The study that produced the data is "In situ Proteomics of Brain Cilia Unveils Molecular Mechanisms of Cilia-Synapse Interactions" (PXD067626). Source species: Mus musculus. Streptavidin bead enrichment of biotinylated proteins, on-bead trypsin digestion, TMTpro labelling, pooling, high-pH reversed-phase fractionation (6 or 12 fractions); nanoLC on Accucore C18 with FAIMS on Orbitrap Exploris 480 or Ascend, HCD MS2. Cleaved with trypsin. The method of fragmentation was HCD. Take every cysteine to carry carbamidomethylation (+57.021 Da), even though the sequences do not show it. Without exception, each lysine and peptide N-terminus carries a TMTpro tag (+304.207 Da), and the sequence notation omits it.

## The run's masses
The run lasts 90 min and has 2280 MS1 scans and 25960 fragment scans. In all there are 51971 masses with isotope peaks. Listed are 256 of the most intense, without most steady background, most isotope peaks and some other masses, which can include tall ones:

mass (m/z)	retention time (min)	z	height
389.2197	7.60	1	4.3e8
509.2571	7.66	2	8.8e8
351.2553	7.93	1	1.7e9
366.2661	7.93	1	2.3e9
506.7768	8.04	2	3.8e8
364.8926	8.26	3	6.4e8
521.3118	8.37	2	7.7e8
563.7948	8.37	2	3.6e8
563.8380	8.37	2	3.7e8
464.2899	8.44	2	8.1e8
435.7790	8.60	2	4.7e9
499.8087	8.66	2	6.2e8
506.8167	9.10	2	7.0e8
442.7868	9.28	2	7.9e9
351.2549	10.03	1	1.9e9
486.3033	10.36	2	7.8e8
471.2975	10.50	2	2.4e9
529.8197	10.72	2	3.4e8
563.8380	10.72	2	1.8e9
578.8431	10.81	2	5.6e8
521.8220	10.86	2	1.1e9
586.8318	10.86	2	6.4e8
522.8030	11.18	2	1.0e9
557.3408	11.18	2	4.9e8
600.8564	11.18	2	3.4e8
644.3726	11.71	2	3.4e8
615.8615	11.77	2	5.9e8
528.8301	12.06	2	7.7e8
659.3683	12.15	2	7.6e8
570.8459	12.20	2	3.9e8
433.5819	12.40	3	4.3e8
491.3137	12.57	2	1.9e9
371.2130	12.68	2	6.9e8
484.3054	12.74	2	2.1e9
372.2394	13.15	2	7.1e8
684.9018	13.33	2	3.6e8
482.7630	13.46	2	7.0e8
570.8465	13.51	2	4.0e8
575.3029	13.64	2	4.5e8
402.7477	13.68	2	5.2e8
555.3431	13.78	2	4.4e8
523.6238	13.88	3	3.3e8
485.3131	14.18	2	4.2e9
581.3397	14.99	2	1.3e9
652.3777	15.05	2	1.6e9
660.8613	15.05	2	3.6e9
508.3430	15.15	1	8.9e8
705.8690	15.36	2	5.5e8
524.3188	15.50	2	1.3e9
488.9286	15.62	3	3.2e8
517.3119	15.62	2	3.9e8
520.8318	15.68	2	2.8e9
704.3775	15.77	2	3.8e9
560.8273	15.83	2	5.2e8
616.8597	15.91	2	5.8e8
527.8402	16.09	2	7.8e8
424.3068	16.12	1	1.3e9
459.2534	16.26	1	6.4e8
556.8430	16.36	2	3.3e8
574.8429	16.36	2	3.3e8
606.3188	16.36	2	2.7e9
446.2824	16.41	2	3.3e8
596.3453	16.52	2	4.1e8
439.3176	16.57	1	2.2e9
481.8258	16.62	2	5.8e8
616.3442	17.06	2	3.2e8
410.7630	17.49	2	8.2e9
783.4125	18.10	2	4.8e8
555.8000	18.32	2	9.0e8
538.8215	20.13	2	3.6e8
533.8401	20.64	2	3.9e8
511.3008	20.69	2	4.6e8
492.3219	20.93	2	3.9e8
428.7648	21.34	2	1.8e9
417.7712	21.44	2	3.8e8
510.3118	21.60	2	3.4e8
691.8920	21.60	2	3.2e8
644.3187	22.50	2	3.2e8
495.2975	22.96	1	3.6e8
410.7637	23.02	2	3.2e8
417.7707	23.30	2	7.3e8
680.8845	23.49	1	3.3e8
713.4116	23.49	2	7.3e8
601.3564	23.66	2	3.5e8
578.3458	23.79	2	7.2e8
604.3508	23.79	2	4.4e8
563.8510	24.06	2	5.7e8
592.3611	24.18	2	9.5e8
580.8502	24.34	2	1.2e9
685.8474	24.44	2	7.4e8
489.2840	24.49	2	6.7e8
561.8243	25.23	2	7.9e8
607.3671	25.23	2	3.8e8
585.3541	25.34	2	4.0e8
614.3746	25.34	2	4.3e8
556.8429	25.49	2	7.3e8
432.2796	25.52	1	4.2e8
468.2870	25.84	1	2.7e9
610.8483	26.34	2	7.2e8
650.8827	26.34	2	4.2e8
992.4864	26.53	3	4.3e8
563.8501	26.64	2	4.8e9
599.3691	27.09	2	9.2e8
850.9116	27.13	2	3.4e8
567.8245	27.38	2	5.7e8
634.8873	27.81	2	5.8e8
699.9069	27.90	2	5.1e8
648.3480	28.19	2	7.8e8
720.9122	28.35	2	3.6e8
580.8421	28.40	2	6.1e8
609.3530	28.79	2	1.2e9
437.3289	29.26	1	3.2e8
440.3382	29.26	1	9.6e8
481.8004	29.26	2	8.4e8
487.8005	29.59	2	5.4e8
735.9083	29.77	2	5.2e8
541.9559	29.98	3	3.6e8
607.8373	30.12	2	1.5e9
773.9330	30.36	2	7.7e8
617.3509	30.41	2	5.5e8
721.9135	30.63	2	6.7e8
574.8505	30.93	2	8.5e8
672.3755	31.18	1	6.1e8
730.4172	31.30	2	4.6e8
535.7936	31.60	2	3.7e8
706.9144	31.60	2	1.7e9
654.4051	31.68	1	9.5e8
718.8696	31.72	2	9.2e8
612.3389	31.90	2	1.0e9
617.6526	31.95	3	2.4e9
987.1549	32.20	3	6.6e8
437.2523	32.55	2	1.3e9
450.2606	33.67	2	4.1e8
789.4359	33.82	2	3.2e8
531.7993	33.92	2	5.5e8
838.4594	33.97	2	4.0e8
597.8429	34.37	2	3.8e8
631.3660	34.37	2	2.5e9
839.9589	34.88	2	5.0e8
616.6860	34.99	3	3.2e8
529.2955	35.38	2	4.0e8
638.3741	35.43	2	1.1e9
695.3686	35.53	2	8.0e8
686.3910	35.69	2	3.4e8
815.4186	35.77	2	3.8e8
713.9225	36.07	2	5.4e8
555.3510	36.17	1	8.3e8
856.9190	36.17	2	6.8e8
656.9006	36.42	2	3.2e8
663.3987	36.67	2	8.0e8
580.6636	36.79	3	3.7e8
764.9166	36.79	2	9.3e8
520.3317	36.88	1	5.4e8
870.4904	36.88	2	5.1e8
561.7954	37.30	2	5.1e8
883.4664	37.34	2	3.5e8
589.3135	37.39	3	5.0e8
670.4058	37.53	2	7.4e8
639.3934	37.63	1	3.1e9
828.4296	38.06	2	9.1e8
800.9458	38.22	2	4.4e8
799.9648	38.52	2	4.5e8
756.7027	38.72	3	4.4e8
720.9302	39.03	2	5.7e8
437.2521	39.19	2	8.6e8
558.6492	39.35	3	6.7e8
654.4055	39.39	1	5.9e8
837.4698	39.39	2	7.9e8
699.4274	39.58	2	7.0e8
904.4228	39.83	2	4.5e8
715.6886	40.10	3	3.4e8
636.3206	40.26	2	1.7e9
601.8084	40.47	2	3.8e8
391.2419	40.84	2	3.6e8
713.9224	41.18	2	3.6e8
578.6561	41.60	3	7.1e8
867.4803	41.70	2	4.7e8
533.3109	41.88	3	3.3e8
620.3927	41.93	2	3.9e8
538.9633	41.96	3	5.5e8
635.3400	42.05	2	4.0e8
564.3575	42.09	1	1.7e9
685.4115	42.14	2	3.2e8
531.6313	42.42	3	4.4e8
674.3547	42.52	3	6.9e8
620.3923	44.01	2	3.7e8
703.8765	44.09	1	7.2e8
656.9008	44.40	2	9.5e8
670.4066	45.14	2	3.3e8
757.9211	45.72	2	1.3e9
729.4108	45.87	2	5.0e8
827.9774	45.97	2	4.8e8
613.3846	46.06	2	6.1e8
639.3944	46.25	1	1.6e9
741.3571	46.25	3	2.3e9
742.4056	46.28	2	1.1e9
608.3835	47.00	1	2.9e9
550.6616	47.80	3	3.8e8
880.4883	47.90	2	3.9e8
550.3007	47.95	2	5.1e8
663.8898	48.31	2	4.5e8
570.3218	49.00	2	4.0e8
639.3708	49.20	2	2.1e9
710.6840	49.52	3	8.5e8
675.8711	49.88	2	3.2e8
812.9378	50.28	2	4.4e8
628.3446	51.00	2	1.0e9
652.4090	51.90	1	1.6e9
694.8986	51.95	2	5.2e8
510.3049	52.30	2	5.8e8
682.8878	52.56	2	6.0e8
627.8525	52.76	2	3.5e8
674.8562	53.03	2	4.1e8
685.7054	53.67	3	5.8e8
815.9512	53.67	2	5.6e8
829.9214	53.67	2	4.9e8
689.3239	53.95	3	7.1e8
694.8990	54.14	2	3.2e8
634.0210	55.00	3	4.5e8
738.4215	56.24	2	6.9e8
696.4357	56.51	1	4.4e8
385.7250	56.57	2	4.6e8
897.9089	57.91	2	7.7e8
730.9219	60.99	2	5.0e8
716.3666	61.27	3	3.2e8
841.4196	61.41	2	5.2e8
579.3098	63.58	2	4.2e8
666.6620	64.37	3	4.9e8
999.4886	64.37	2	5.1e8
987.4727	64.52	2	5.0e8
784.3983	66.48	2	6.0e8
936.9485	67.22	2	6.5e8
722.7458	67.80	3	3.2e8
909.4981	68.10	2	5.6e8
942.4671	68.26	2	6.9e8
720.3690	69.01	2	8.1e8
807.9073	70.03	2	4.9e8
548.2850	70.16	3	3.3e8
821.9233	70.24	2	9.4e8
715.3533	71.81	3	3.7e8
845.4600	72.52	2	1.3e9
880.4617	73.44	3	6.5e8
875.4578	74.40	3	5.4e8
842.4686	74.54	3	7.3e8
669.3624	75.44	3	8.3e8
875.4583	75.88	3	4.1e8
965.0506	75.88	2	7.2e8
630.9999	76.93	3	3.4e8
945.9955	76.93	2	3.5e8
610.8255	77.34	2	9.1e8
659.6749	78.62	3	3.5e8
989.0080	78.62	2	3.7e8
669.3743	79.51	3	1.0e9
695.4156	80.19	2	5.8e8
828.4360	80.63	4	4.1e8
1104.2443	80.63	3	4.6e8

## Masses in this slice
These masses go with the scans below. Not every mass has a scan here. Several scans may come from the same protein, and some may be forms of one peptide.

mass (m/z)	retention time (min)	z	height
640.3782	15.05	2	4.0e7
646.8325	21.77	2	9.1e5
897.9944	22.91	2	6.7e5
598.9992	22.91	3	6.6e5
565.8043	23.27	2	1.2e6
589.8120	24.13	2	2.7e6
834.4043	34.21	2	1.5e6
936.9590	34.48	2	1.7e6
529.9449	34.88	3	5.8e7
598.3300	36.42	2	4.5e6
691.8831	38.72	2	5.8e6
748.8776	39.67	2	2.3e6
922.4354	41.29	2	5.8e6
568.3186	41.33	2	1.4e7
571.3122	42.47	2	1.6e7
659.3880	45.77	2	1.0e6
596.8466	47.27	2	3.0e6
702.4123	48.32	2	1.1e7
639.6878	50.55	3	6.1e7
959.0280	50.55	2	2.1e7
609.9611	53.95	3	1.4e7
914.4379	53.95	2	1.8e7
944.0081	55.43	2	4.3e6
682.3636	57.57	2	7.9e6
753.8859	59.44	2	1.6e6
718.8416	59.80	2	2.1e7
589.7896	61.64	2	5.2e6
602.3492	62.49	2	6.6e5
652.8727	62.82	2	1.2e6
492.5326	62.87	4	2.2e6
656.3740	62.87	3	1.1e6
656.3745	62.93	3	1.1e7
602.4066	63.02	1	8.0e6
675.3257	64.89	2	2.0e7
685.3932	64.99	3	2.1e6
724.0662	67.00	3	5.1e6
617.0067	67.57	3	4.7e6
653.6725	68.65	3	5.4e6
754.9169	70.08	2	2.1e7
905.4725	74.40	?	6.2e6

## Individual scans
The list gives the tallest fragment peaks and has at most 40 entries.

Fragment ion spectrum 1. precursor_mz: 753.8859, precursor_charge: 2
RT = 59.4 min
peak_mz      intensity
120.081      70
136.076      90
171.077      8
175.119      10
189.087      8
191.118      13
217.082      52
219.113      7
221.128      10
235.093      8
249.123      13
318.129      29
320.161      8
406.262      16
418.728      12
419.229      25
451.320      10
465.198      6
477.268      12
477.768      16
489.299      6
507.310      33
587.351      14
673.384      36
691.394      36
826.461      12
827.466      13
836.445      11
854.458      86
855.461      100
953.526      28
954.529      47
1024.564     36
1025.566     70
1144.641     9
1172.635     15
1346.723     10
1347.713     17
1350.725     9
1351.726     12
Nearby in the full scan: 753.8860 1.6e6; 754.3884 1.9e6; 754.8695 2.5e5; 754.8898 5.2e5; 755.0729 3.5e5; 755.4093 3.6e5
Peaks accounted for:
y2 +DT: 235.093
b1 +T: 406.262
b2 +T: 507.310
b4 +PS: 691.394
b5 +Y: 854.458
b6 +V: 953.526
b7 +A: 1024.564
y2-18: 217.082
y3-18: 318.129
y4-18: 465.198
b2-18: 489.299
b4-18: 673.384
b5-18: 836.445
a5: 826.461
AF-28 internal: 191.118
AF internal: 219.113
FT-28 internal: 221.128
FT internal: 249.123
AFT internal: 320.161
VAFT internal: 419.229
F immonium: 120.081
Y immonium: 136.076
Match: TTPSYVAFTDT
Chance of being right: 0.99
From: Heat shock cognate 71 kDa protein (Hspa8, P63017) (or a close relative)

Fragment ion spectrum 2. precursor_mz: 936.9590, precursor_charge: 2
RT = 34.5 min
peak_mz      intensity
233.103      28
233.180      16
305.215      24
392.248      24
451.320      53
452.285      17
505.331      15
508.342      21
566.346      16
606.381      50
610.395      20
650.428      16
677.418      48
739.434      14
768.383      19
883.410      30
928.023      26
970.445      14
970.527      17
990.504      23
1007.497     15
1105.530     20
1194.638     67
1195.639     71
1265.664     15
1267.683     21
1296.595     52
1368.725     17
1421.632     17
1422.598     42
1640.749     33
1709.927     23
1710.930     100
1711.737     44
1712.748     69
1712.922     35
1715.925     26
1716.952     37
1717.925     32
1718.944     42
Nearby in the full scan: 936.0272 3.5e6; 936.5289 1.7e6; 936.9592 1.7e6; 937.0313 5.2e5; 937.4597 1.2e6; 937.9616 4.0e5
Peaks accounted for:
y1 +K: 451.320
y2 +D: 566.346
y6: 990.504
y7 +D: 1105.530
y10 +SND: 1421.632
b1 +F: 452.285
b4 +SND: 768.383
b5 +D: 883.410
b6 +S: 970.445
b10: 1422.598
whole tag: 305.215
Match: FSNDDSSSYDK
Chance of being right: 0.99
From: Ral GTPase-activating protein subunit beta (Ralgapb, Q8BQZ4)

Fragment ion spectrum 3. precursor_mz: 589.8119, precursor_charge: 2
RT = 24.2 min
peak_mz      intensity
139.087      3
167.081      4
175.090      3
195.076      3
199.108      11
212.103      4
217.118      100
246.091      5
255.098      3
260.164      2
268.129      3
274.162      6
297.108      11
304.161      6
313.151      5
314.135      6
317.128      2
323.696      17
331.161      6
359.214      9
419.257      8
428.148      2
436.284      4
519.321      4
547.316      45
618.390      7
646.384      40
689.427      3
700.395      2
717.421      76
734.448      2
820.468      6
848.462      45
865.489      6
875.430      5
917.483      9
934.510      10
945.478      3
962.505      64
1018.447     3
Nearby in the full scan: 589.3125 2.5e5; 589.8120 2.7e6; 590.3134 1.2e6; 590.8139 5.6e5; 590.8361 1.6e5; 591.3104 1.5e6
Peaks accounted for:
y2 +PT: 217.118
y3 +N: 331.161
b1 +N: 419.257
b2 +Q: 547.316
b3 +V: 646.384
b4 +A: 717.421
b5 +M: 848.462
b6 +N: 962.505
y2-18: 199.108
y3-18: 313.151
y3-17: 314.135
b4-17: 700.395
b6-17: 945.478
a2: 519.321
a3: 618.390
a4: 689.427
a5: 820.468
a6: 934.510
NP internal: 212.103
MN internal: 246.091
AMN internal: 317.128
Match: NQVAMNPT
Chance of being right: 0.99
From: Heat shock cognate 71 kDa protein (Hspa8, P63017) (or a close relative)

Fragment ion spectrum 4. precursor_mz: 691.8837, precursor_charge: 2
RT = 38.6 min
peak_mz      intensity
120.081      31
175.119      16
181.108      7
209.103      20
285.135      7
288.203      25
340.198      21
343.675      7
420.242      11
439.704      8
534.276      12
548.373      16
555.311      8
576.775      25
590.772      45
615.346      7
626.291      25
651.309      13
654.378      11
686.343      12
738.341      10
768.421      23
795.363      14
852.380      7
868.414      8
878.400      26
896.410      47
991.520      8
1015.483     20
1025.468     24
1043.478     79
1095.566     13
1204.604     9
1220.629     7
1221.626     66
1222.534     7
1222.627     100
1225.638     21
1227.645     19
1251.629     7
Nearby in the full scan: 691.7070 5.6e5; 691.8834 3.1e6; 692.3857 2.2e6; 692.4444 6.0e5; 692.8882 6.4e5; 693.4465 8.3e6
Peaks accounted for:
y1 +R: 175.119
y2 +L: 288.203
y5 +PTE: 615.346
y8 +YVN: 991.520
b2 +SY: 555.311
b3 +V: 654.378
b4 +N: 768.421
b7 +PTE: 1095.566
Match: SYVNPTELR
Chance of being right: 0.90
From: Ral GTPase-activating protein subunit beta (Ralgapb, Q8BQZ4)

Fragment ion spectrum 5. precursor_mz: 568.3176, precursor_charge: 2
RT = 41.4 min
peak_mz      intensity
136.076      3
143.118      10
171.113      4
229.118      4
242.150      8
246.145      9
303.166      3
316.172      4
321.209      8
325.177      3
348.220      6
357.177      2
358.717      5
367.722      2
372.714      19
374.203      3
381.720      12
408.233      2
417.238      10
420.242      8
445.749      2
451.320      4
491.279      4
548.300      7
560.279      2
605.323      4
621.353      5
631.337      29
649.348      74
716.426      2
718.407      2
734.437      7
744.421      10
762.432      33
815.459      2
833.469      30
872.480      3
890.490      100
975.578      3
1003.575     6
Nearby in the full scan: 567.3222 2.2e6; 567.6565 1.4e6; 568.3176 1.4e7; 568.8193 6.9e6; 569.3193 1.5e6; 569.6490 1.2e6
Peaks accounted for:
y2 +LN: 246.145
y3 +G: 303.166
y4 +A: 374.203
b1 +D: 420.242
b2 +A: 491.279
b3 +G: 548.300
b4 +T: 649.348
b5 +I: 762.432
b6 +A: 833.469
b7 +G: 890.490
b8 +L: 1003.575
y2-17: 229.118
y4-17: 357.177
b4-18: 631.337
b5-18: 744.421
b6-18: 815.459
b7-18: 872.480
a4: 621.353
a5: 734.437
a8: 975.578
GL-28 internal: 143.118
GL internal: 171.113
IAG internal: 242.150
Match: DAGTIAGLN
Chance of being right: 0.99
From: Heat shock cognate 71 kDa protein (Hspa8, P63017) (or a close relative)

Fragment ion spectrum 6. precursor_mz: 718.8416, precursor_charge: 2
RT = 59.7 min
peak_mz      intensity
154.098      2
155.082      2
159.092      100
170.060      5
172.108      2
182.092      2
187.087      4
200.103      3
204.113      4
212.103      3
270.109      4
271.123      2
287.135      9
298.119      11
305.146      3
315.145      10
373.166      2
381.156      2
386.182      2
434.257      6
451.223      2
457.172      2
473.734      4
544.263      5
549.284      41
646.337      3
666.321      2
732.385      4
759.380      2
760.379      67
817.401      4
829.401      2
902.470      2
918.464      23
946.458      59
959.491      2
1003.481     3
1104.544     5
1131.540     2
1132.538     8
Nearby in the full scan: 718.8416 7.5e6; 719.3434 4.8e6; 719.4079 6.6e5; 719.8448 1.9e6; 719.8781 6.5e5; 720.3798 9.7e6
Peaks accounted for:
y3 +QAS: 305.146
b1 +E: 434.257
b2 +D: 549.284
b3 +P: 646.337
b4 +N: 760.379
b5 +W: 946.458
b6 +W: 1132.538
y3-18: 287.135
a4: 732.385
a5: 918.464
a6: 1104.544
QA-28 internal: 172.108
QA internal: 200.103
PN internal: 212.103
WQ internal: 315.145
WW internal: 373.166
WQA internal: 386.182
W immonium: 159.092
Match: EDPNWWQAS
Chance of being right: 0.99
From: Protein PALS2 (Pals2, Q9JLB0)

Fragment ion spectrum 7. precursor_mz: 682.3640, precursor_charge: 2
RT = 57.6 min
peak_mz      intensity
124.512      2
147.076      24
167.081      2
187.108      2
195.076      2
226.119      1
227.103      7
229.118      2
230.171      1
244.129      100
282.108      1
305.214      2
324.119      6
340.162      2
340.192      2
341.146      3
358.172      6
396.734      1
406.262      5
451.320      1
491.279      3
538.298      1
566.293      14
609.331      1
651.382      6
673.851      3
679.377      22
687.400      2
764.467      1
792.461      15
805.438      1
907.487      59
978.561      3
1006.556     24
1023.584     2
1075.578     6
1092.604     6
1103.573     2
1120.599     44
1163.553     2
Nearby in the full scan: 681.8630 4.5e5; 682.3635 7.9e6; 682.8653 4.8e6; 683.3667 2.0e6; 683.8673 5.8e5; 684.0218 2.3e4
Peaks accounted for:
y1 +Q: 147.076
y2 +P: 244.129
y3 +N: 358.172
b1 +T: 406.262
b2 +C: 566.293
b3 +I: 679.377
b4 +L: 792.461
b5 +D: 907.487
b6 +V: 1006.556
b7 +N: 1120.599
y2-18: 226.119
y2-17: 227.103
y3-18: 340.162
y3-17: 341.146
b7-17: 1103.573
a2: 538.298
a3: 651.382
a4: 764.467
a6: 978.561
a7: 1092.604
prec-17^2+: 673.851
LD internal: 229.118
whole tag: 305.214
Match: TCILDVNPQ
Chance of being right: 0.99
From: Protein PALS2 (Pals2, Q9JLB0)

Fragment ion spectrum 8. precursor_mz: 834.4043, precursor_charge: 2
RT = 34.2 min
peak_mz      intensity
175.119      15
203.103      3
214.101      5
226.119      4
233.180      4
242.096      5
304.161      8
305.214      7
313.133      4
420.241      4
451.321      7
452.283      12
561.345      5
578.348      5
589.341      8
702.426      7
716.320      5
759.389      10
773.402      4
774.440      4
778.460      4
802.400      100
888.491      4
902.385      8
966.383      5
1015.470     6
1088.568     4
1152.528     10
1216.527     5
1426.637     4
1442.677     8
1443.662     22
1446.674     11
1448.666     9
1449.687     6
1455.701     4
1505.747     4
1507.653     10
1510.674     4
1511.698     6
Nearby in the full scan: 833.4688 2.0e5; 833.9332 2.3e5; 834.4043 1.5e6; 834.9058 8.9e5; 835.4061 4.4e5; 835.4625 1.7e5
Peaks accounted for:
y1 +R: 175.119
y2 +E: 304.161
y8: 966.383
y10 +HL: 1216.527
b1 +F: 452.283
b2 +H: 589.341
b3 +L: 702.426
b5 +GE: 888.491
b7 +AE: 1088.568
y6-64: 716.320
y8-64: 902.385
y9-64: 1015.470
y10-64: 1152.528
a2: 561.345
prec-64^2+: 802.400
whole tag: 305.214
Match: FHLGEAEM(+15.99)EER
Chance of being right: 0.99
From: LanC-like protein 2 (Lancl2, Q9JJK2)

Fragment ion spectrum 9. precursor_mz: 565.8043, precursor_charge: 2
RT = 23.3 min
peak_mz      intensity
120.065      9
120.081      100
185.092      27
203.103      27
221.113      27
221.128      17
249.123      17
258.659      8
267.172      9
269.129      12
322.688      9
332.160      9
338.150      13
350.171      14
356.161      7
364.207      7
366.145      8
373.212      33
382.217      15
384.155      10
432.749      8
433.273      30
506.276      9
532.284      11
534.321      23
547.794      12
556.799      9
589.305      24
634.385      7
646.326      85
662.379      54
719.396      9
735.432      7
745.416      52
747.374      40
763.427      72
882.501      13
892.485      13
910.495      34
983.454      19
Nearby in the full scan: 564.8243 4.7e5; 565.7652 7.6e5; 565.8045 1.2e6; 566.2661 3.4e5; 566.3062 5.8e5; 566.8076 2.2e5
Peaks accounted for:
y1 +T: 120.065
y2 +T: 221.113
b1 +Q: 433.273
b2 +T: 534.321
b3 +Q: 662.379
b4 +T: 763.427
b5 +F: 910.495
y2-18: 203.103
y3-18: 350.171
b4-18: 745.416
b5-18: 892.485
a3: 634.385
a4: 735.432
a5: 882.501
prec-18^2+: 556.799
TF-28 internal: 221.128
TF internal: 249.123
F immonium: 120.081
Match: QTQTFTT
Chance of being right: 0.99
From: Heat shock cognate 71 kDa protein (Hspa8, P63017) (or a close relative)

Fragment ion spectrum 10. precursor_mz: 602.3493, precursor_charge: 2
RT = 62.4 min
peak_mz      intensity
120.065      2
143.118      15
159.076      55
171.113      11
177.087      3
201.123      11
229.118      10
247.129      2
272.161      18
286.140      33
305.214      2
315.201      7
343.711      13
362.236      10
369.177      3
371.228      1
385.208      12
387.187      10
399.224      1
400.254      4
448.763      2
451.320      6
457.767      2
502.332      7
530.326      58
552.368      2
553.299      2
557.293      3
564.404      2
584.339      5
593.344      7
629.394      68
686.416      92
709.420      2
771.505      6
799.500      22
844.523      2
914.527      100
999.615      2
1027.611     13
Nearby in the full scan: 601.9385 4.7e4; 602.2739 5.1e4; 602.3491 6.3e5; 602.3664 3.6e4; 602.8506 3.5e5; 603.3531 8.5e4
Peaks accounted for:
y1 +T: 120.065
y2 +G: 177.087
b1 +G: 362.236
b3 +PA: 530.326
b4 +V: 629.394
b5 +G: 686.416
b6 +I: 799.500
b7 +D: 914.527
b8 +L: 1027.611
y2-18: 159.076
y3-18: 272.161
y4-18: 387.187
y6-18: 557.293
a3: 502.332
a6: 771.505
a8: 999.615
prec-18^2+: 593.344
AV-28 internal: 143.118
AV internal: 171.113
ID-28 internal: 201.123
ID internal: 229.118
GID internal: 286.140
VGID internal: 385.208
GIDL internal: 399.224
PAVGID internal: 553.299
whole tag: 305.214
Match: GPAVGIDLGT
Chance of being right: 0.99
From: Heat shock cognate 71 kDa protein (Hspa8, P63017)

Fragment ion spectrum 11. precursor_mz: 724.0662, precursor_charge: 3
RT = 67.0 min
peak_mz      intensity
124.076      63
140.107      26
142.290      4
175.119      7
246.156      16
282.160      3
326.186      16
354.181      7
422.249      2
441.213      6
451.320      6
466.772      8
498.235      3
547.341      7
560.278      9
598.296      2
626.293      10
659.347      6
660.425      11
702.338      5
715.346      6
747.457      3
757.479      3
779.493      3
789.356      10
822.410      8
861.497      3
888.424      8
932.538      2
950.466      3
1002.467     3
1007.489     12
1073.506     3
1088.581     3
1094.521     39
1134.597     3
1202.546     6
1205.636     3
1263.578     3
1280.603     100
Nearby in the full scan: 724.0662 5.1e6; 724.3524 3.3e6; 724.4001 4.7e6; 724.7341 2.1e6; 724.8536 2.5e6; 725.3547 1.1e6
Peaks accounted for:
y1 +K: 451.320
y4 +TNL: 779.493
Match: SAETNIDQDITNLK
Chance of being right: 0.50
Also possible: GRERPGAGVGGGRDAGIQR (prob. 0.05)
Different peptides fit this precursor.
From: Dystonin (Dst, Q91ZU6), if the peptide is right

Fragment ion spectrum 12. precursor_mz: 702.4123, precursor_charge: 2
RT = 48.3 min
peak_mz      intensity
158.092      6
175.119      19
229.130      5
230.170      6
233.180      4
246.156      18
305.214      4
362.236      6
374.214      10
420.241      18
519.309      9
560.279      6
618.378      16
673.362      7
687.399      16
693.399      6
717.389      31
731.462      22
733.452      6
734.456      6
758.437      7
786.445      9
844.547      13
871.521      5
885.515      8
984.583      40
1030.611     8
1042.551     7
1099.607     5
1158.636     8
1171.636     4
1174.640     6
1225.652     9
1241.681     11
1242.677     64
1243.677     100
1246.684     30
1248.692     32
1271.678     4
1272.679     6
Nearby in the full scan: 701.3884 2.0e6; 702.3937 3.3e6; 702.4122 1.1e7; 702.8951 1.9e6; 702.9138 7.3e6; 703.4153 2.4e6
Peaks accounted for:
y1 +R: 175.119
y2 +A: 246.156
y3 +Q: 374.214
y5 +GE: 560.279
y6 +I: 673.362
y7 +L: 786.445
y8 +V: 885.515
y9 +V: 984.583
b1 +D: 420.241
b2 +V: 519.309
b3 +V: 618.378
b4 +L: 731.462
b5 +I: 844.547
b7 +GE: 1030.611
y1-17: 158.092
y2-17: 229.130
whole tag: 305.214
Match: DVVLIGEQAR
Chance of being right: 0.99
From: Guanylate cyclase soluble subunit alpha-1 (Gucy1a1, Q9ERL9)
Probable second peptide in the scan: GPIDAITGEAR/2 at m/z 702.39, with b4 687.399, y7 717.389, b5 758.437, b6 871.521, y10 1042.551, b9 1158.636

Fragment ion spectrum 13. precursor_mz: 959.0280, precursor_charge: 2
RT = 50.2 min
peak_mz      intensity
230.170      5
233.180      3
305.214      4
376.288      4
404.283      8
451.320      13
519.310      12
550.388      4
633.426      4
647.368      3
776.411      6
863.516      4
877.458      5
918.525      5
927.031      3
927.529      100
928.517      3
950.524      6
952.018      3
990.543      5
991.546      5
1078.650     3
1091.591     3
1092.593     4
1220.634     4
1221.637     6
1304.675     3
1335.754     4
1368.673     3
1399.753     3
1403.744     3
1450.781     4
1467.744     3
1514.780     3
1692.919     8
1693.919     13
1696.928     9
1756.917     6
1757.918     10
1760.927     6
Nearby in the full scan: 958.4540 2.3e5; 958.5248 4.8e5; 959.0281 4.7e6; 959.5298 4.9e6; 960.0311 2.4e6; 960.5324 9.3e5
Peaks accounted for:
y1 +K: 451.320
y2 +V: 550.388
b1 +V: 404.283
b2 +D: 519.310
b3 +Q: 647.368
b4 +E: 776.411
b5 +T: 877.458
b6 +L: 990.543
b7 +T: 1091.591
b8 +E: 1220.634
y3-64: 633.426
y5-64: 863.516
a1: 376.288
prec-64^2+: 927.031
prec-17^2+: 950.524
whole tag: 305.214
b6 isotope: 991.546
Match: VDQETLTEM(+15.99)VK
Chance of being right: 0.99
From: LanC-like protein 2 (Lancl2, Q9JJK2)

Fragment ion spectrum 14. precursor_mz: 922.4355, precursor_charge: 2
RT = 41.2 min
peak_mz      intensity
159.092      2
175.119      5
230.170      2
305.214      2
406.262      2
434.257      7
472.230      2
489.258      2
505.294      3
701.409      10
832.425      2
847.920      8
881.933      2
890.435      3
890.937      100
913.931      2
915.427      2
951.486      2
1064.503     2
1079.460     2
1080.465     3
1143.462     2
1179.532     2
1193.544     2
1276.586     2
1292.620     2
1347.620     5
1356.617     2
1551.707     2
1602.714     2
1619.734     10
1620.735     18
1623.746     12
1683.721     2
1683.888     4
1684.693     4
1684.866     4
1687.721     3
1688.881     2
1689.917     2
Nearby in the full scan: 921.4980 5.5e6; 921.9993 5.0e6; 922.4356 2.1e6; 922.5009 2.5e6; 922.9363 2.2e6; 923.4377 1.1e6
Peaks accounted for:
y1 +R: 175.119
y3 +WQ: 489.258
y5 +VI: 701.409
b1 +E: 434.257
b2 +A: 505.294
b7: 1143.462
y3-17: 472.230
b7-64: 1079.460
a1: 406.262
prec-64^2+: 890.435
W immonium: 159.092
whole tag: 305.214
Match: EAM(+15.99)ECSDVIWQR
Chance of being right: 0.90
From: LanC-like protein 2 (Lancl2, Q9JJK2)

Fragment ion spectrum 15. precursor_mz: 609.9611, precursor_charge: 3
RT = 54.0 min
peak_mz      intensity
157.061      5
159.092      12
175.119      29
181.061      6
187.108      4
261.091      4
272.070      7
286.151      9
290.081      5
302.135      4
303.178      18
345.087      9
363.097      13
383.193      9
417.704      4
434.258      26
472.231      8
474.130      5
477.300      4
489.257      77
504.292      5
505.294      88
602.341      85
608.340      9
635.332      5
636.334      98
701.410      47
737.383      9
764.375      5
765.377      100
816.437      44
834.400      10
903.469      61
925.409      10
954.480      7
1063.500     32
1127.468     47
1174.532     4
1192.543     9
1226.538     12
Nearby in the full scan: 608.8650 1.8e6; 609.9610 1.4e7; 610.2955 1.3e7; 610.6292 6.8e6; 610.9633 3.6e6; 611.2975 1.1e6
Relative to scan 14, the neutral mass is about 15.99 Da lighter. The peaks in common include scan 14's b1, b2, y1, y3 and y5. Shifted by that mass: scan 14's b7 to 1127.468.
Peaks accounted for:
y1 +R: 175.119
y2 +Q: 303.178
y3 +W: 489.257
y4 +I: 602.341
y5 +V: 701.410
y6 +D: 816.437
y7 +S: 903.469
y8 +C: 1063.500
y9 +E: 1192.543
b1 +E: 434.258
b2 +A: 505.294
b3 +M: 636.334
b4 +E: 765.377
b5 +C: 925.409
b7 +SD: 1127.468
b8 +V: 1226.538
y2-17: 286.151
y3-17: 472.231
y9-18: 1174.532
a2: 477.300
a3: 608.340
a4: 737.383
ME internal: 261.091
EC-18 internal: 272.070
EC internal: 290.081
SDV internal: 302.135
CSD-18 internal: 345.087
CSD internal: 363.097
W immonium: 159.092
Match: EAMECSDVIWQR
Chance of being right: 0.99
From: LanC-like protein 2 (Lancl2, Q9JJK2)

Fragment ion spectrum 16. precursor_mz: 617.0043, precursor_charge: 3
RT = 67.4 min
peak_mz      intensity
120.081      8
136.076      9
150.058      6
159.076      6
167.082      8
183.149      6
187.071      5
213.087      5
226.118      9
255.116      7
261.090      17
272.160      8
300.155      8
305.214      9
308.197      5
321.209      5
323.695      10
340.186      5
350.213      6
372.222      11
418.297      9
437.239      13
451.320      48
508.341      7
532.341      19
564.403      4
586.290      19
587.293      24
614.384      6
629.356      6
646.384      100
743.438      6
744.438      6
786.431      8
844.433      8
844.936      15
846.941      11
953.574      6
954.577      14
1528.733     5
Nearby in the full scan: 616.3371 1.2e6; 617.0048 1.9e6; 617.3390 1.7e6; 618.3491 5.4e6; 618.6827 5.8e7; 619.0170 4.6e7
Peaks accounted for: no ion series assigned
Match: no peptide assigned

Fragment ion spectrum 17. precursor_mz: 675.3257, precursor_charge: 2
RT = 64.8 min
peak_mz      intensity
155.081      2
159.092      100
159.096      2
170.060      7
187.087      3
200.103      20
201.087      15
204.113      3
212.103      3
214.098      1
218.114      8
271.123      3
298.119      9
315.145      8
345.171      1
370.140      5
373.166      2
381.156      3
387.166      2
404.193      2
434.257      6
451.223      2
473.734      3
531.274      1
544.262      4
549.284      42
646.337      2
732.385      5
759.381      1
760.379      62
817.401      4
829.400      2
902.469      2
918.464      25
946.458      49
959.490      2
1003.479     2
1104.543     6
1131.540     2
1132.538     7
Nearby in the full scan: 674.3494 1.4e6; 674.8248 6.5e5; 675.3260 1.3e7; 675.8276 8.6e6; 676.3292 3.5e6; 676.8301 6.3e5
Relative to scan 6, this peptide measures about 87.03 Da lighter. Recurring here: that scan's b1, b2, b3, b4, b5 and b6. Moved by the same mass: scan 6's y3 to 218.114 (y2 here).
Peaks accounted for:
y2 +QA: 218.114
y3 +W: 404.193
b1 +E: 434.257
b2 +D: 549.284
b3 +P: 646.337
b4 +N: 760.379
b5 +W: 946.458
b6 +W: 1132.538
y2-18: 200.103
y2-17: 201.087
y3-17: 387.166
b2-18: 531.274
a4: 732.385
a5: 918.464
a6: 1104.543
PN internal: 212.103
WQ internal: 315.145
WW-28 internal: 345.171
WW internal: 373.166
W immonium: 159.092
Match: EDPNWWQA
Chance of being right: 0.99
From: Protein PALS2 (Pals2, Q9JLB0) (or a close relative)

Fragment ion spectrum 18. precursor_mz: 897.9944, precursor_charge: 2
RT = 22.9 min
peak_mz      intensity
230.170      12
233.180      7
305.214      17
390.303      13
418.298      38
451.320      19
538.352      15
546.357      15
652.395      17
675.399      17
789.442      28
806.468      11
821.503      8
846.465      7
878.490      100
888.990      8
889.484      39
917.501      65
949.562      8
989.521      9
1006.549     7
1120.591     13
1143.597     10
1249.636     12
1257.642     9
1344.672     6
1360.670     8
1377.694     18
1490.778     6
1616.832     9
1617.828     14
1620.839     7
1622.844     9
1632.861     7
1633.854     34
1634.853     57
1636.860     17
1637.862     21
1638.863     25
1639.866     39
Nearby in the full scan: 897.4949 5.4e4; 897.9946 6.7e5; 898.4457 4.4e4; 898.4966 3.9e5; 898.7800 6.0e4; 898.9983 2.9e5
Peaks accounted for:
y1 +K: 451.320
y2 +S: 538.352
y3 +N: 652.395
y5 +PE: 878.490
y6 +Q: 1006.549
y7 +N: 1120.591
y8 +E: 1249.636
y9 +Q: 1377.694
b1 +I: 418.298
b2 +Q: 546.357
b3 +E: 675.399
b4 +N: 789.442
b5 +Q: 917.501
b7 +PE: 1143.597
b8 +N: 1257.642
b9 +S: 1344.672
y6-17: 989.521
y9-17: 1360.670
a1: 390.303
prec-18^2+: 888.990
prec-17^2+: 889.484
whole tag: 305.214
Match: IQENQPENSK
Chance of being right: 0.99
From: Dystonin (Dst, Q91ZU6)

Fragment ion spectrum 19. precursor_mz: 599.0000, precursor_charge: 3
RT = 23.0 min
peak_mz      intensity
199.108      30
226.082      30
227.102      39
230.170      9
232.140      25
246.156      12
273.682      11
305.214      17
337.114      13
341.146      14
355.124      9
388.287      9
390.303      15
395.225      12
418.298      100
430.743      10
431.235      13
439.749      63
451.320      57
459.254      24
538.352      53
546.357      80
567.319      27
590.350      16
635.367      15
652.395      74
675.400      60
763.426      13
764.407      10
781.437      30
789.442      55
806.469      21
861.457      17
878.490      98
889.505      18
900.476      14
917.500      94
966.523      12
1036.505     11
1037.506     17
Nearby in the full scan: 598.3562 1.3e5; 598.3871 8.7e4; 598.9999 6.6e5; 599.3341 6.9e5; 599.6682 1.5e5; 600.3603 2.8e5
Same neutral mass as scan 18, in a different charge state and at about the same time. The peaks in common include scan 18's b2, b3, b4, b5, y1, y2, y3 and y5.
Peaks accounted for:
y1 +K: 451.320
y2 +S: 538.352
y3 +N: 652.395
y4 +E: 781.437
y5 +P: 878.490
y5^2+: 439.749
b1 +I: 418.298
b2 +Q: 546.357
b3 +E: 675.400
b4 +N: 789.442
b5 +Q: 917.500
y3-17: 635.367
y4-18: 763.426
y4-17: 764.407
y5-17: 861.457
y5-18^2+: 430.743
y5-17^2+: 431.235
b5-17: 900.476
a1: 390.303
a5: 889.505
PE-28 internal: 199.108
PE internal: 227.102
PEN internal: 341.146
whole tag: 305.214
Match: IQENQPENSK
Chance of being right: 0.99
From: Dystonin (Dst, Q91ZU6)

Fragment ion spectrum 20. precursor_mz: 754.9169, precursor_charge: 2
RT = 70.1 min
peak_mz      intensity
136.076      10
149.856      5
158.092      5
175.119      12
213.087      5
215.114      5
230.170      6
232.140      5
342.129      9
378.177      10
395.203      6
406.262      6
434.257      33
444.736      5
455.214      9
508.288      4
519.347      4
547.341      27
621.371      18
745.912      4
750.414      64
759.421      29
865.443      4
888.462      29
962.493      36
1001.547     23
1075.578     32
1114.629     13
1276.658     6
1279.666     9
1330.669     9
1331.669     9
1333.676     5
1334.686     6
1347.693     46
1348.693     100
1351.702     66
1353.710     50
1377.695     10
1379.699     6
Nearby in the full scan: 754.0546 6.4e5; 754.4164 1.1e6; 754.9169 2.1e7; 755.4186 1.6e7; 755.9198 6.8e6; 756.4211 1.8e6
Peaks accounted for:
y1 +R: 175.119
y2 +G: 232.140
y3 +Y: 395.203
y4 +L: 508.288
y5 +L: 621.371
y6 +E: 750.414
y7 +D: 865.443
y8 +P: 962.493
y9 +L: 1075.578
b1 +E: 434.257
b2 +L: 547.341
b4 +PD: 759.421
b5 +E: 888.462
b6 +L: 1001.547
b7 +L: 1114.629
y1-17: 158.092
y2-17: 215.114
y3-17: 378.177
a1: 406.262
a2: 519.347
prec-18^2+: 745.912
PD internal: 213.087
PDE internal: 342.129
LPDE internal: 455.214
Y immonium: 136.076
Match: ELPDELLYGR
Chance of being right: 0.99
From: LanC-like protein 2 (Lancl2, Q9JJK2)

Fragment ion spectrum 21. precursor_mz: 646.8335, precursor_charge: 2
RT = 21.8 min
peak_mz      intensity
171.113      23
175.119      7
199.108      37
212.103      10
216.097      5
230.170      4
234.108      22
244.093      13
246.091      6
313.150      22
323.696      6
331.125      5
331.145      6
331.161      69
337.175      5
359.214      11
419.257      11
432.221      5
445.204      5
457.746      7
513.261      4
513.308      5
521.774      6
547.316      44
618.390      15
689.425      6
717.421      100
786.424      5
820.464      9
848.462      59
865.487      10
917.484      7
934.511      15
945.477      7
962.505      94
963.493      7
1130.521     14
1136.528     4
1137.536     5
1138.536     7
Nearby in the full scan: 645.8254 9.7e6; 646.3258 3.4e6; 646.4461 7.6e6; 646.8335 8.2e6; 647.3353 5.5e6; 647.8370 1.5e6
Compared with scan 3, this peptide measures about 114.04 Da heavier. Shared peaks include that scan's b1, b2, b4, b5 and b6. Shifted by that mass: scan 3's y2 to 331.161 (y3 here), y3 to 445.204 (y4 here).
Peaks accounted for:
y2 +TN: 234.108
y3 +P: 331.161
y4 +N: 445.204
b1 +N: 419.257
b2 +Q: 547.316
b4 +VA: 717.421
b5 +M: 848.462
b6 +N: 962.505
y2-18: 216.097
y3-18: 313.150
b6-17: 945.477
a3: 618.390
a4: 689.425
a5: 820.464
a6: 934.511
VA internal: 171.113
PT internal: 199.108
NP internal: 212.103
MN internal: 246.091
Match: NQVAMNPTN
Chance of being right: 0.99
From: Heat shock cognate 71 kDa protein (Hspa8, P63017) (or a close relative)

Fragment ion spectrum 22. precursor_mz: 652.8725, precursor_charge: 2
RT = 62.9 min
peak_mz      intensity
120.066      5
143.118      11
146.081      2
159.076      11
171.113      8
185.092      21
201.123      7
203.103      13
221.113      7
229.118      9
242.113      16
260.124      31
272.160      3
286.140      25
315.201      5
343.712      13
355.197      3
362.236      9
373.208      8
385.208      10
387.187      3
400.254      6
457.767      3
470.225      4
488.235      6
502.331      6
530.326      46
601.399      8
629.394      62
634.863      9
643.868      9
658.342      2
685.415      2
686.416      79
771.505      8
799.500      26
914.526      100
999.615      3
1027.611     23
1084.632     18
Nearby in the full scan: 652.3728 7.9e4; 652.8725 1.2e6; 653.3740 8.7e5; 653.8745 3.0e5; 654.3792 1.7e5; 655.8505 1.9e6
Against scan 10, the neutral mass is about 101.05 Da heavier. Recurring here: scan 10's b1, b3, b4, b5, b6, b7, b8 and y1.
Peaks accounted for:
y1 +T: 120.066
y2 +T: 221.113
b1 +G: 362.236
b3 +PA: 530.326
b4 +V: 629.394
b5 +G: 686.416
b6 +I: 799.500
b7 +D: 914.526
b8 +L: 1027.611
b9 +G: 1084.632
y2-18: 203.103
y3-18: 260.124
y4-18: 373.208
y5-18: 488.235
y7-18: 658.342
a3: 502.331
a4: 601.399
a6: 771.505
a8: 999.615
prec-18^2+: 643.868
AV-28 internal: 143.118
GT internal: 159.076
AV internal: 171.113
ID-28 internal: 201.123
ID internal: 229.118
LGT internal: 272.160
GID internal: 286.140
VGID internal: 385.208
DLGT internal: 387.187
Match: GPAVGIDLGTT
Chance of being right: 0.99
From: Heat shock cognate 71 kDa protein (Hspa8, P63017)

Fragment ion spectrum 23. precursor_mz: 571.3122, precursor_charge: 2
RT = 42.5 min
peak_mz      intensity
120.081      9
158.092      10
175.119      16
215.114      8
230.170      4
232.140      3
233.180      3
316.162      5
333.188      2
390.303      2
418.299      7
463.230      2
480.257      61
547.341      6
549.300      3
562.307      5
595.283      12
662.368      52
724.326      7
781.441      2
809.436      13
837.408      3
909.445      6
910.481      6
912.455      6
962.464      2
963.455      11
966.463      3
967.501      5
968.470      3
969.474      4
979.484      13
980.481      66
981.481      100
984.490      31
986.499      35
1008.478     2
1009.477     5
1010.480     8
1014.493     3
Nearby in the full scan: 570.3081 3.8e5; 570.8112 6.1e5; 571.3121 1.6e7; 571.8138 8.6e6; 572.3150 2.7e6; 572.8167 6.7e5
Peaks accounted for:
y1 +R: 175.119
y2 +G: 232.140
y3 +T: 333.188
y4 +F: 480.257
y5 +D: 595.283
y6 +E: 724.326
b1 +L: 418.299
b2 +E: 547.341
b3 +D: 662.368
b4 +F: 809.436
b5 +T: 910.481
b6 +G: 967.501
y1-17: 158.092
y2-17: 215.114
y3-17: 316.162
y4-17: 463.230
a1: 390.303
a4: 781.441
prec-18^2+: 562.307
F immonium: 120.081
Match: LEDFTGR
Chance of being right: 0.99
From: Guanylate cyclase soluble subunit alpha-1 (Gucy1a1, Q9ERL9)

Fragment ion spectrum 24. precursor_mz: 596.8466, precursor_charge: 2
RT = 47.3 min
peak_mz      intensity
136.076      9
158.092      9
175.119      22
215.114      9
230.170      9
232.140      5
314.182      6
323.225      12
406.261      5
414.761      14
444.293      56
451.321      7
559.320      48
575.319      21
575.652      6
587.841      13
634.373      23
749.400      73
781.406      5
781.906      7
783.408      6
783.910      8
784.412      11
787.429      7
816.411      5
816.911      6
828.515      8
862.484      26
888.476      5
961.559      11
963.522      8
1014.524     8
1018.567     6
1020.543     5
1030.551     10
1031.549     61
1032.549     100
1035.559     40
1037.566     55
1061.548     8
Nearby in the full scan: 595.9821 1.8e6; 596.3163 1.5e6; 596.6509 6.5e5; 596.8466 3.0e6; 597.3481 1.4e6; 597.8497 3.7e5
Peaks accounted for:
y1 +R: 175.119
y2 +G: 232.140
y4 +IV: 444.293
y5 +D: 559.320
y7 +LD: 787.429
b1 +T: 406.261
b3 +LD: 634.373
b4 +D: 749.400
b5 +I: 862.484
b6 +V: 961.559
b7 +G: 1018.567
y1-17: 158.092
y2-17: 215.114
y3-17: 314.182
prec-18^2+: 587.841
Match: TLDDIVGR
Chance of being right: 0.99
From: Dystonin (Dst, Q91ZU6)

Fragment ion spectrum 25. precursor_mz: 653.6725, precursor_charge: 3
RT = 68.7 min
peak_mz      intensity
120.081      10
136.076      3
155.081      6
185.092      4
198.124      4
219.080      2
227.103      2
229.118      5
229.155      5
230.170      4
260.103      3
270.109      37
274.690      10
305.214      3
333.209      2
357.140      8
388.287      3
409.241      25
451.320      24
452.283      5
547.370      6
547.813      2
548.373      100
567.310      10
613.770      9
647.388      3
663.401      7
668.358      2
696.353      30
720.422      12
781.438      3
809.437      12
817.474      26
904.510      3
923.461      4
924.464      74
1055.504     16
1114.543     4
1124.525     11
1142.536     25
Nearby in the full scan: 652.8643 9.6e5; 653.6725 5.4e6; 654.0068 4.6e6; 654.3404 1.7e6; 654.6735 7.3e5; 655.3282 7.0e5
Peaks accounted for:
y1 +K: 451.320
y2 +P: 548.373
y2^2+: 274.690
y3 +D: 663.401
y4 +G: 720.422
y5 +P: 817.474
y5^2+: 409.241
y6 +S: 904.510
b1 +F: 452.283
b2 +D: 567.310
b3 +E: 696.353
b4 +L: 809.437
b5 +D: 924.464
b6 +M: 1055.504
b7 +S: 1142.536
b7-18: 1124.525
a3: 668.358
a4: 781.438
a7: 1114.543
PG internal: 155.081
SP internal: 185.092
MS internal: 219.080
LD internal: 229.118
PGD internal: 270.109
SPGD internal: 357.140
F immonium: 120.081
whole tag: 305.214
Match: FDELDMSPGDPK
Chance of being right: 0.99
From: TBC1 domain family member 10A (Tbc1d10a, P58802)

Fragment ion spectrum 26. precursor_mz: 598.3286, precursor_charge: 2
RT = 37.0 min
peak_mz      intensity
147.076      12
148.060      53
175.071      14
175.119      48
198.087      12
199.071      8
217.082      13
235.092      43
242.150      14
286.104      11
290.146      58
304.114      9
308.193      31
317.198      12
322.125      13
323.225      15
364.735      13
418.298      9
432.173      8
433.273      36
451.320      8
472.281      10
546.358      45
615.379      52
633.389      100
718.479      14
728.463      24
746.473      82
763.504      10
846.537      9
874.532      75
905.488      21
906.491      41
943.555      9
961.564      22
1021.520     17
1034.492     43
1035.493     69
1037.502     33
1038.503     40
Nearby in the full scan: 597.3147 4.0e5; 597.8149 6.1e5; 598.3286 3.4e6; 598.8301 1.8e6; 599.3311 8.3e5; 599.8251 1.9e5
Peaks accounted for:
y1 +E: 148.060
y2 +S: 235.092
y3 +S: 322.125
b1 +Q: 433.273
b2 +L: 546.358
b3 +S: 633.389
b4 +L: 746.473
b5 +Q: 874.532
b6 +S: 961.564
y2-18: 217.082
y3-18: 304.114
y4-18: 432.173
b3-18: 615.379
b4-18: 728.463
b6-18: 943.555
a4: 718.479
a5: 846.537
SS-28 internal: 147.076
SS internal: 175.071
LQ internal: 242.150
Match: QLSLQSSE
Chance of being right: 0.99
From: Tyrosine-protein phosphatase non-receptor type 5 (Ptpn5, P54830)

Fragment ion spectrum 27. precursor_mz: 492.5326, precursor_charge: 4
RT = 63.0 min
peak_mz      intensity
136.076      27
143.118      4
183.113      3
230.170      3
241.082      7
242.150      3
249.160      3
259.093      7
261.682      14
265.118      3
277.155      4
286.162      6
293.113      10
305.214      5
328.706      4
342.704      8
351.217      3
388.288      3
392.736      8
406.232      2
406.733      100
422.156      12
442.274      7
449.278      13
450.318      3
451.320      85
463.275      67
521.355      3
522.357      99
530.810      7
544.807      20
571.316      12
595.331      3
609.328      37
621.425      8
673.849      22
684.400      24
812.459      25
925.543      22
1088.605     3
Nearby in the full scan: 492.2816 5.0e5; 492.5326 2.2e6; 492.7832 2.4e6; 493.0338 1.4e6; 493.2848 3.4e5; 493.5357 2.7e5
Peaks accounted for:
y1 +K: 451.320
y2 +A: 522.357
y2^2+: 261.682
y3 +V: 621.425
b1 +H: 442.274
b2 +E: 571.316
b2^2+: 286.162
b3 +I: 684.400
b3^2+: 342.704
b4 +Q: 812.459
b4^2+: 406.733
b5 +I: 925.543
b5^2+: 463.275
b6 +Y: 1088.605
b6^2+: 544.807
b7^2+ +E: 609.328
b8^2+ +E: 673.849
b2-18^2+: 277.155
EE-18 internal: 241.082
IQ internal: 242.150
EE internal: 259.093
YE-28 internal: 265.118
YE internal: 293.113
YEE internal: 422.156
Y immonium: 136.076
whole tag: 305.214
Match: HEIQIYEEVAK
Chance of being right: 0.99
From: Protein PALS2 (Pals2, Q9JLB0)

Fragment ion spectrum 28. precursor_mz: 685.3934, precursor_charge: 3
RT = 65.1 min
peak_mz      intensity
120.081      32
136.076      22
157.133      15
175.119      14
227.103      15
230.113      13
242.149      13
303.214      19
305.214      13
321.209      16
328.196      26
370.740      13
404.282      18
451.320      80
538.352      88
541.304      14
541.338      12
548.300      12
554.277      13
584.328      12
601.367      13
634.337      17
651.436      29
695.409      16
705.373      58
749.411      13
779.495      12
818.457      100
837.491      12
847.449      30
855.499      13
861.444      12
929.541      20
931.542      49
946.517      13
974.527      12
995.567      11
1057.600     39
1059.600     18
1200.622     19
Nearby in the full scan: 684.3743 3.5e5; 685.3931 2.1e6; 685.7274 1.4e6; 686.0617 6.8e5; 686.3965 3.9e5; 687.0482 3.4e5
Peaks accounted for:
y1 +K: 451.320
y2 +S: 538.352
y3 +L: 651.436
y4 +Q: 779.495
y6 +SE: 995.567
b3 +EAE: 634.337
b4 +A: 705.373
b5 +L: 818.457
b6 +I: 931.542
b7 +Q: 1059.600
IQ internal: 242.149
whole tag: 305.214
Match: EAEALIQSEQLSK
Chance of being right: 0.99
From: Antiviral innate immune response effector IFIT1 (Ifit1, Q64282)

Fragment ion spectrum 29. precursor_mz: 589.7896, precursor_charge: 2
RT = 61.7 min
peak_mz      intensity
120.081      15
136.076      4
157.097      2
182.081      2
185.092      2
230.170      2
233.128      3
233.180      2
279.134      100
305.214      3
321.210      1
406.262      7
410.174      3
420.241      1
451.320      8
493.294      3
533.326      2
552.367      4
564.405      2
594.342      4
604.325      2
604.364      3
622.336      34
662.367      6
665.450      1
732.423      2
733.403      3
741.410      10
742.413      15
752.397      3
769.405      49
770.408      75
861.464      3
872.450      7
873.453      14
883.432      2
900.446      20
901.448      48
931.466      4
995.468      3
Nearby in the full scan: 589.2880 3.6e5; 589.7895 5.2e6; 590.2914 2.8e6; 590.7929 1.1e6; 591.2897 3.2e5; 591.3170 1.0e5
Peaks accounted for:
y1 +Y: 182.081
y2 +P: 279.134
y3 +M: 410.174
b1 +T: 406.262
b2 +S: 493.294
b3 +E: 622.336
b4 +F: 769.405
b5 +M: 900.446
b3-18: 604.325
a3: 594.342
a4: 741.410
a5: 872.450
F immonium: 120.081
Y immonium: 136.076
whole tag: 305.214
Match: TSEFMPY
Chance of being right: 0.99
From: Protein PALS2 (Pals2, Q9JLB0)

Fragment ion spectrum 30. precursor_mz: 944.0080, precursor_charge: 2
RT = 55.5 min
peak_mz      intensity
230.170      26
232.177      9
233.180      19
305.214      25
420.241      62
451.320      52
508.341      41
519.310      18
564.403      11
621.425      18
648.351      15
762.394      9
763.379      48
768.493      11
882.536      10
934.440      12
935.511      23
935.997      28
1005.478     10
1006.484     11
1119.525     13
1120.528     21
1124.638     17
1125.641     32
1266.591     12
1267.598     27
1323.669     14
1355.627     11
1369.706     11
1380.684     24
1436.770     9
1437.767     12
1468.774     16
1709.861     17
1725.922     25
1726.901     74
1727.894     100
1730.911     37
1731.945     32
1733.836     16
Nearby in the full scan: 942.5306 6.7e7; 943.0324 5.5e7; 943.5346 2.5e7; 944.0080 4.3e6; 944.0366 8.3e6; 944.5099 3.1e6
Peaks accounted for:
y1 +K: 451.320
y2 +G: 508.341
y3 +L: 621.425
y4 +F: 768.493
y5 +N: 882.536
y8 +GNA: 1124.638
b1 +D: 420.241
b2 +V: 519.310
b3 +E: 648.351
b4 +D: 763.379
b6 +GN: 934.440
b7 +A: 1005.478
b8 +N: 1119.525
b9 +F: 1266.591
whole tag: 305.214
b7 isotope: 1006.484
Match: DVEDGNANFLGK
Chance of being right: 0.99
From: Guanylate cyclase soluble subunit alpha-1 (Gucy1a1, Q9ERL9)

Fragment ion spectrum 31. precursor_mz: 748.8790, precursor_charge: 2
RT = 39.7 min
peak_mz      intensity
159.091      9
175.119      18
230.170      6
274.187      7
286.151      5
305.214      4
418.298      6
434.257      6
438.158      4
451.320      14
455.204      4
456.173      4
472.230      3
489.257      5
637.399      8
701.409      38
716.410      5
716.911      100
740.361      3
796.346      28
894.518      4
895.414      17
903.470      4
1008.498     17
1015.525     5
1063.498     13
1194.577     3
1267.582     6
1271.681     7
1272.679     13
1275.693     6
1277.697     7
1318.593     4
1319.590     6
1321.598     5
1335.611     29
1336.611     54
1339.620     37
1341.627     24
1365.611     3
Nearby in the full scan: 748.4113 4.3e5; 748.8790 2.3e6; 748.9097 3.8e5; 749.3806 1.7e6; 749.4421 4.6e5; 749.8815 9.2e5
Relative to scan 15, the neutral mass is about 331.12 Da lighter. The peaks in common include scan 15's b1, y1, y3, y5, y7 and y8. Moved by the same mass: that scan's b7 to 796.346 (b4 here), b8 to 895.414 (b5 here).
Peaks accounted for:
y1 +R: 175.119
y3 +WQ: 489.257
y5 +VI: 701.409
y7 +SD: 903.470
y8 +C: 1063.498
b1 +E: 434.257
b4 +CSD: 796.346
b5 +V: 895.414
b6 +I: 1008.498
b7 +W: 1194.577
y2-17: 286.151
y3-17: 472.230
prec-17^2+: 740.361
W immonium: 159.091
whole tag: 305.214
Match: ECSDVIWQR
Chance of being right: 0.99
From: LanC-like protein 2 (Lancl2, Q9JJK2)

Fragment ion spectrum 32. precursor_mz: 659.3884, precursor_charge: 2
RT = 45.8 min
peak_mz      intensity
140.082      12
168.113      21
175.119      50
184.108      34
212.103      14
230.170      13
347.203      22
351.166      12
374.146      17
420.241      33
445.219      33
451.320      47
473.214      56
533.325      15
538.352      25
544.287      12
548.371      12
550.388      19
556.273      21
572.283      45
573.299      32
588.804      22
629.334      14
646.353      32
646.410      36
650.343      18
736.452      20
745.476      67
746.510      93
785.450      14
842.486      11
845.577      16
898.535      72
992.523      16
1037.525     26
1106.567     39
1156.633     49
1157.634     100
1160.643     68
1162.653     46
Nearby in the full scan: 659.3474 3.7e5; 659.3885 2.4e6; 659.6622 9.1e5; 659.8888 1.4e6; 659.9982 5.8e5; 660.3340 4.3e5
Peaks accounted for:
y1 +R: 175.119
y3 +TA: 347.203
y5 +PE: 573.299
y7 +LV: 785.450
y8 +I: 898.535
b1 +D: 420.241
b2 +I: 533.325
b3 +L: 646.410
b4 +V: 745.476
y5-17: 556.273
Match: DILVPETAR
Chance of being right: 0.99
From: LanC-like protein 2 (Lancl2, Q9JJK2)

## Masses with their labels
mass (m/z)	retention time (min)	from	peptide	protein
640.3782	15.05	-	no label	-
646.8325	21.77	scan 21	NQVAMNPTN	Hspa8 (or a close relative)
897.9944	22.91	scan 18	IQENQPENSK	Dst
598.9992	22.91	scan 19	IQENQPENSK	Dst
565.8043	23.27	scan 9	QTQTFTT	Hspa8 (or a close relative)
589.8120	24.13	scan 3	NQVAMNPT	Hspa8 (or a close relative)
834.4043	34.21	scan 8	FHLGEAEM(+15.99)EER	Lancl2
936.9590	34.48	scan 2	FSNDDSSSYDK	Ralgapb
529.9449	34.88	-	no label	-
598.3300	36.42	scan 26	QLSLQSSE	Ptpn5
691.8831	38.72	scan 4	SYVNPTELR	Ralgapb
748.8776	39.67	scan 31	ECSDVIWQR	Lancl2
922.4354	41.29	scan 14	EAM(+15.99)ECSDVIWQR	Lancl2
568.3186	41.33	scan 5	DAGTIAGLN	Hspa8 (or a close relative)
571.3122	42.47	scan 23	LEDFTGR	Gucy1a1
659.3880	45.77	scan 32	DILVPETAR	Lancl2
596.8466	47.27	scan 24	TLDDIVGR	Dst
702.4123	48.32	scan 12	DVVLIGEQAR	Gucy1a1
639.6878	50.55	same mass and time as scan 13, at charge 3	VDQETLTEM(+15.99)VK	Lancl2
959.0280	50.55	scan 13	VDQETLTEM(+15.99)VK	Lancl2
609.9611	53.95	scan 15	EAMECSDVIWQR	Lancl2
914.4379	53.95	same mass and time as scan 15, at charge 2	EAMECSDVIWQR	Lancl2
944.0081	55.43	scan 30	DVEDGNANFLGK	Gucy1a1
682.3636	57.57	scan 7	TCILDVNPQ	Pals2
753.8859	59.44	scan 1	TTPSYVAFTDT	Hspa8 (or a close relative)
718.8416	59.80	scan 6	EDPNWWQAS	Pals2
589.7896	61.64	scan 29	TSEFMPY	Pals2
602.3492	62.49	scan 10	GPAVGIDLGT	Hspa8
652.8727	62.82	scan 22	GPAVGIDLGTT	Hspa8
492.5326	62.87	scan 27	HEIQIYEEVAK	Pals2
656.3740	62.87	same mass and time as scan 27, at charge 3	HEIQIYEEVAK	Pals2
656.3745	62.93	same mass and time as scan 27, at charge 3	HEIQIYEEVAK	Pals2
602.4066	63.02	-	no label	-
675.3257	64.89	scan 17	EDPNWWQA	Pals2 (or a close relative)
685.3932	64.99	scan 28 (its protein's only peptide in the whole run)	EAEALIQSEQLSK	Ifit1 (rests on one peptide)
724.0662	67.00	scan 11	SAETNIDQDITNLK (uncertain)	Dst, if the peptide is right
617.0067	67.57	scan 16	no label	-
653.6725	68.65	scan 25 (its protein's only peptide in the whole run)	FDELDMSPGDPK	Tbc1d10a (rests on one peptide)
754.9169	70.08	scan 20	ELPDELLYGR	Lancl2
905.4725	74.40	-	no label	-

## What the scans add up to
- Scans 1, 3, 5, 9, 10, 21 and 22: 7 peptides of Heat shock cognate 71 kDa protein (Hspa8, P63017). These scans cover residues 4-14, 37-47, 57-65, 160-168 and 424-430 of its 646 residues. 5 of the peptides could also come from a close relative.
- Scans 2 and 4: 2 peptides of Ral GTPase-activating protein subunit beta (Ralgapb, Q8BQZ4). These scans cover residues 593-601 and 631-641 of its 1484 residues.
- Scans 6, 7, 17, 27 and 29: 5 peptides of Protein PALS2 (Pals2, Q9JLB0). These scans cover residues 268-276, 335-345, 444-452 and 459-465 of its 553 residues. 1 of the peptides could also come from a close relative.
- Scans 8, 13, 14, 15, 20, 31 and 32: 6 peptides of LanC-like protein 2 (Lancl2, Q9JJK2). These scans cover residues 11-21, 191-200, 280-290, 346-357 and 430-438 of its 450 residues.
- Scans 12, 23 and 30: 3 peptides of Guanylate cyclase soluble subunit alpha-1 (Gucy1a1, Q9ERL9). These scans cover residues 390-396, 411-420 and 675-686 of its 691 residues.
- Scans 18, 19 and 24: 2 peptides of Dystonin (Dst, Q91ZU6). These scans cover residues 1315-1324 and 4061-4068 of its 7393 residues. Scan 11 may belong here too.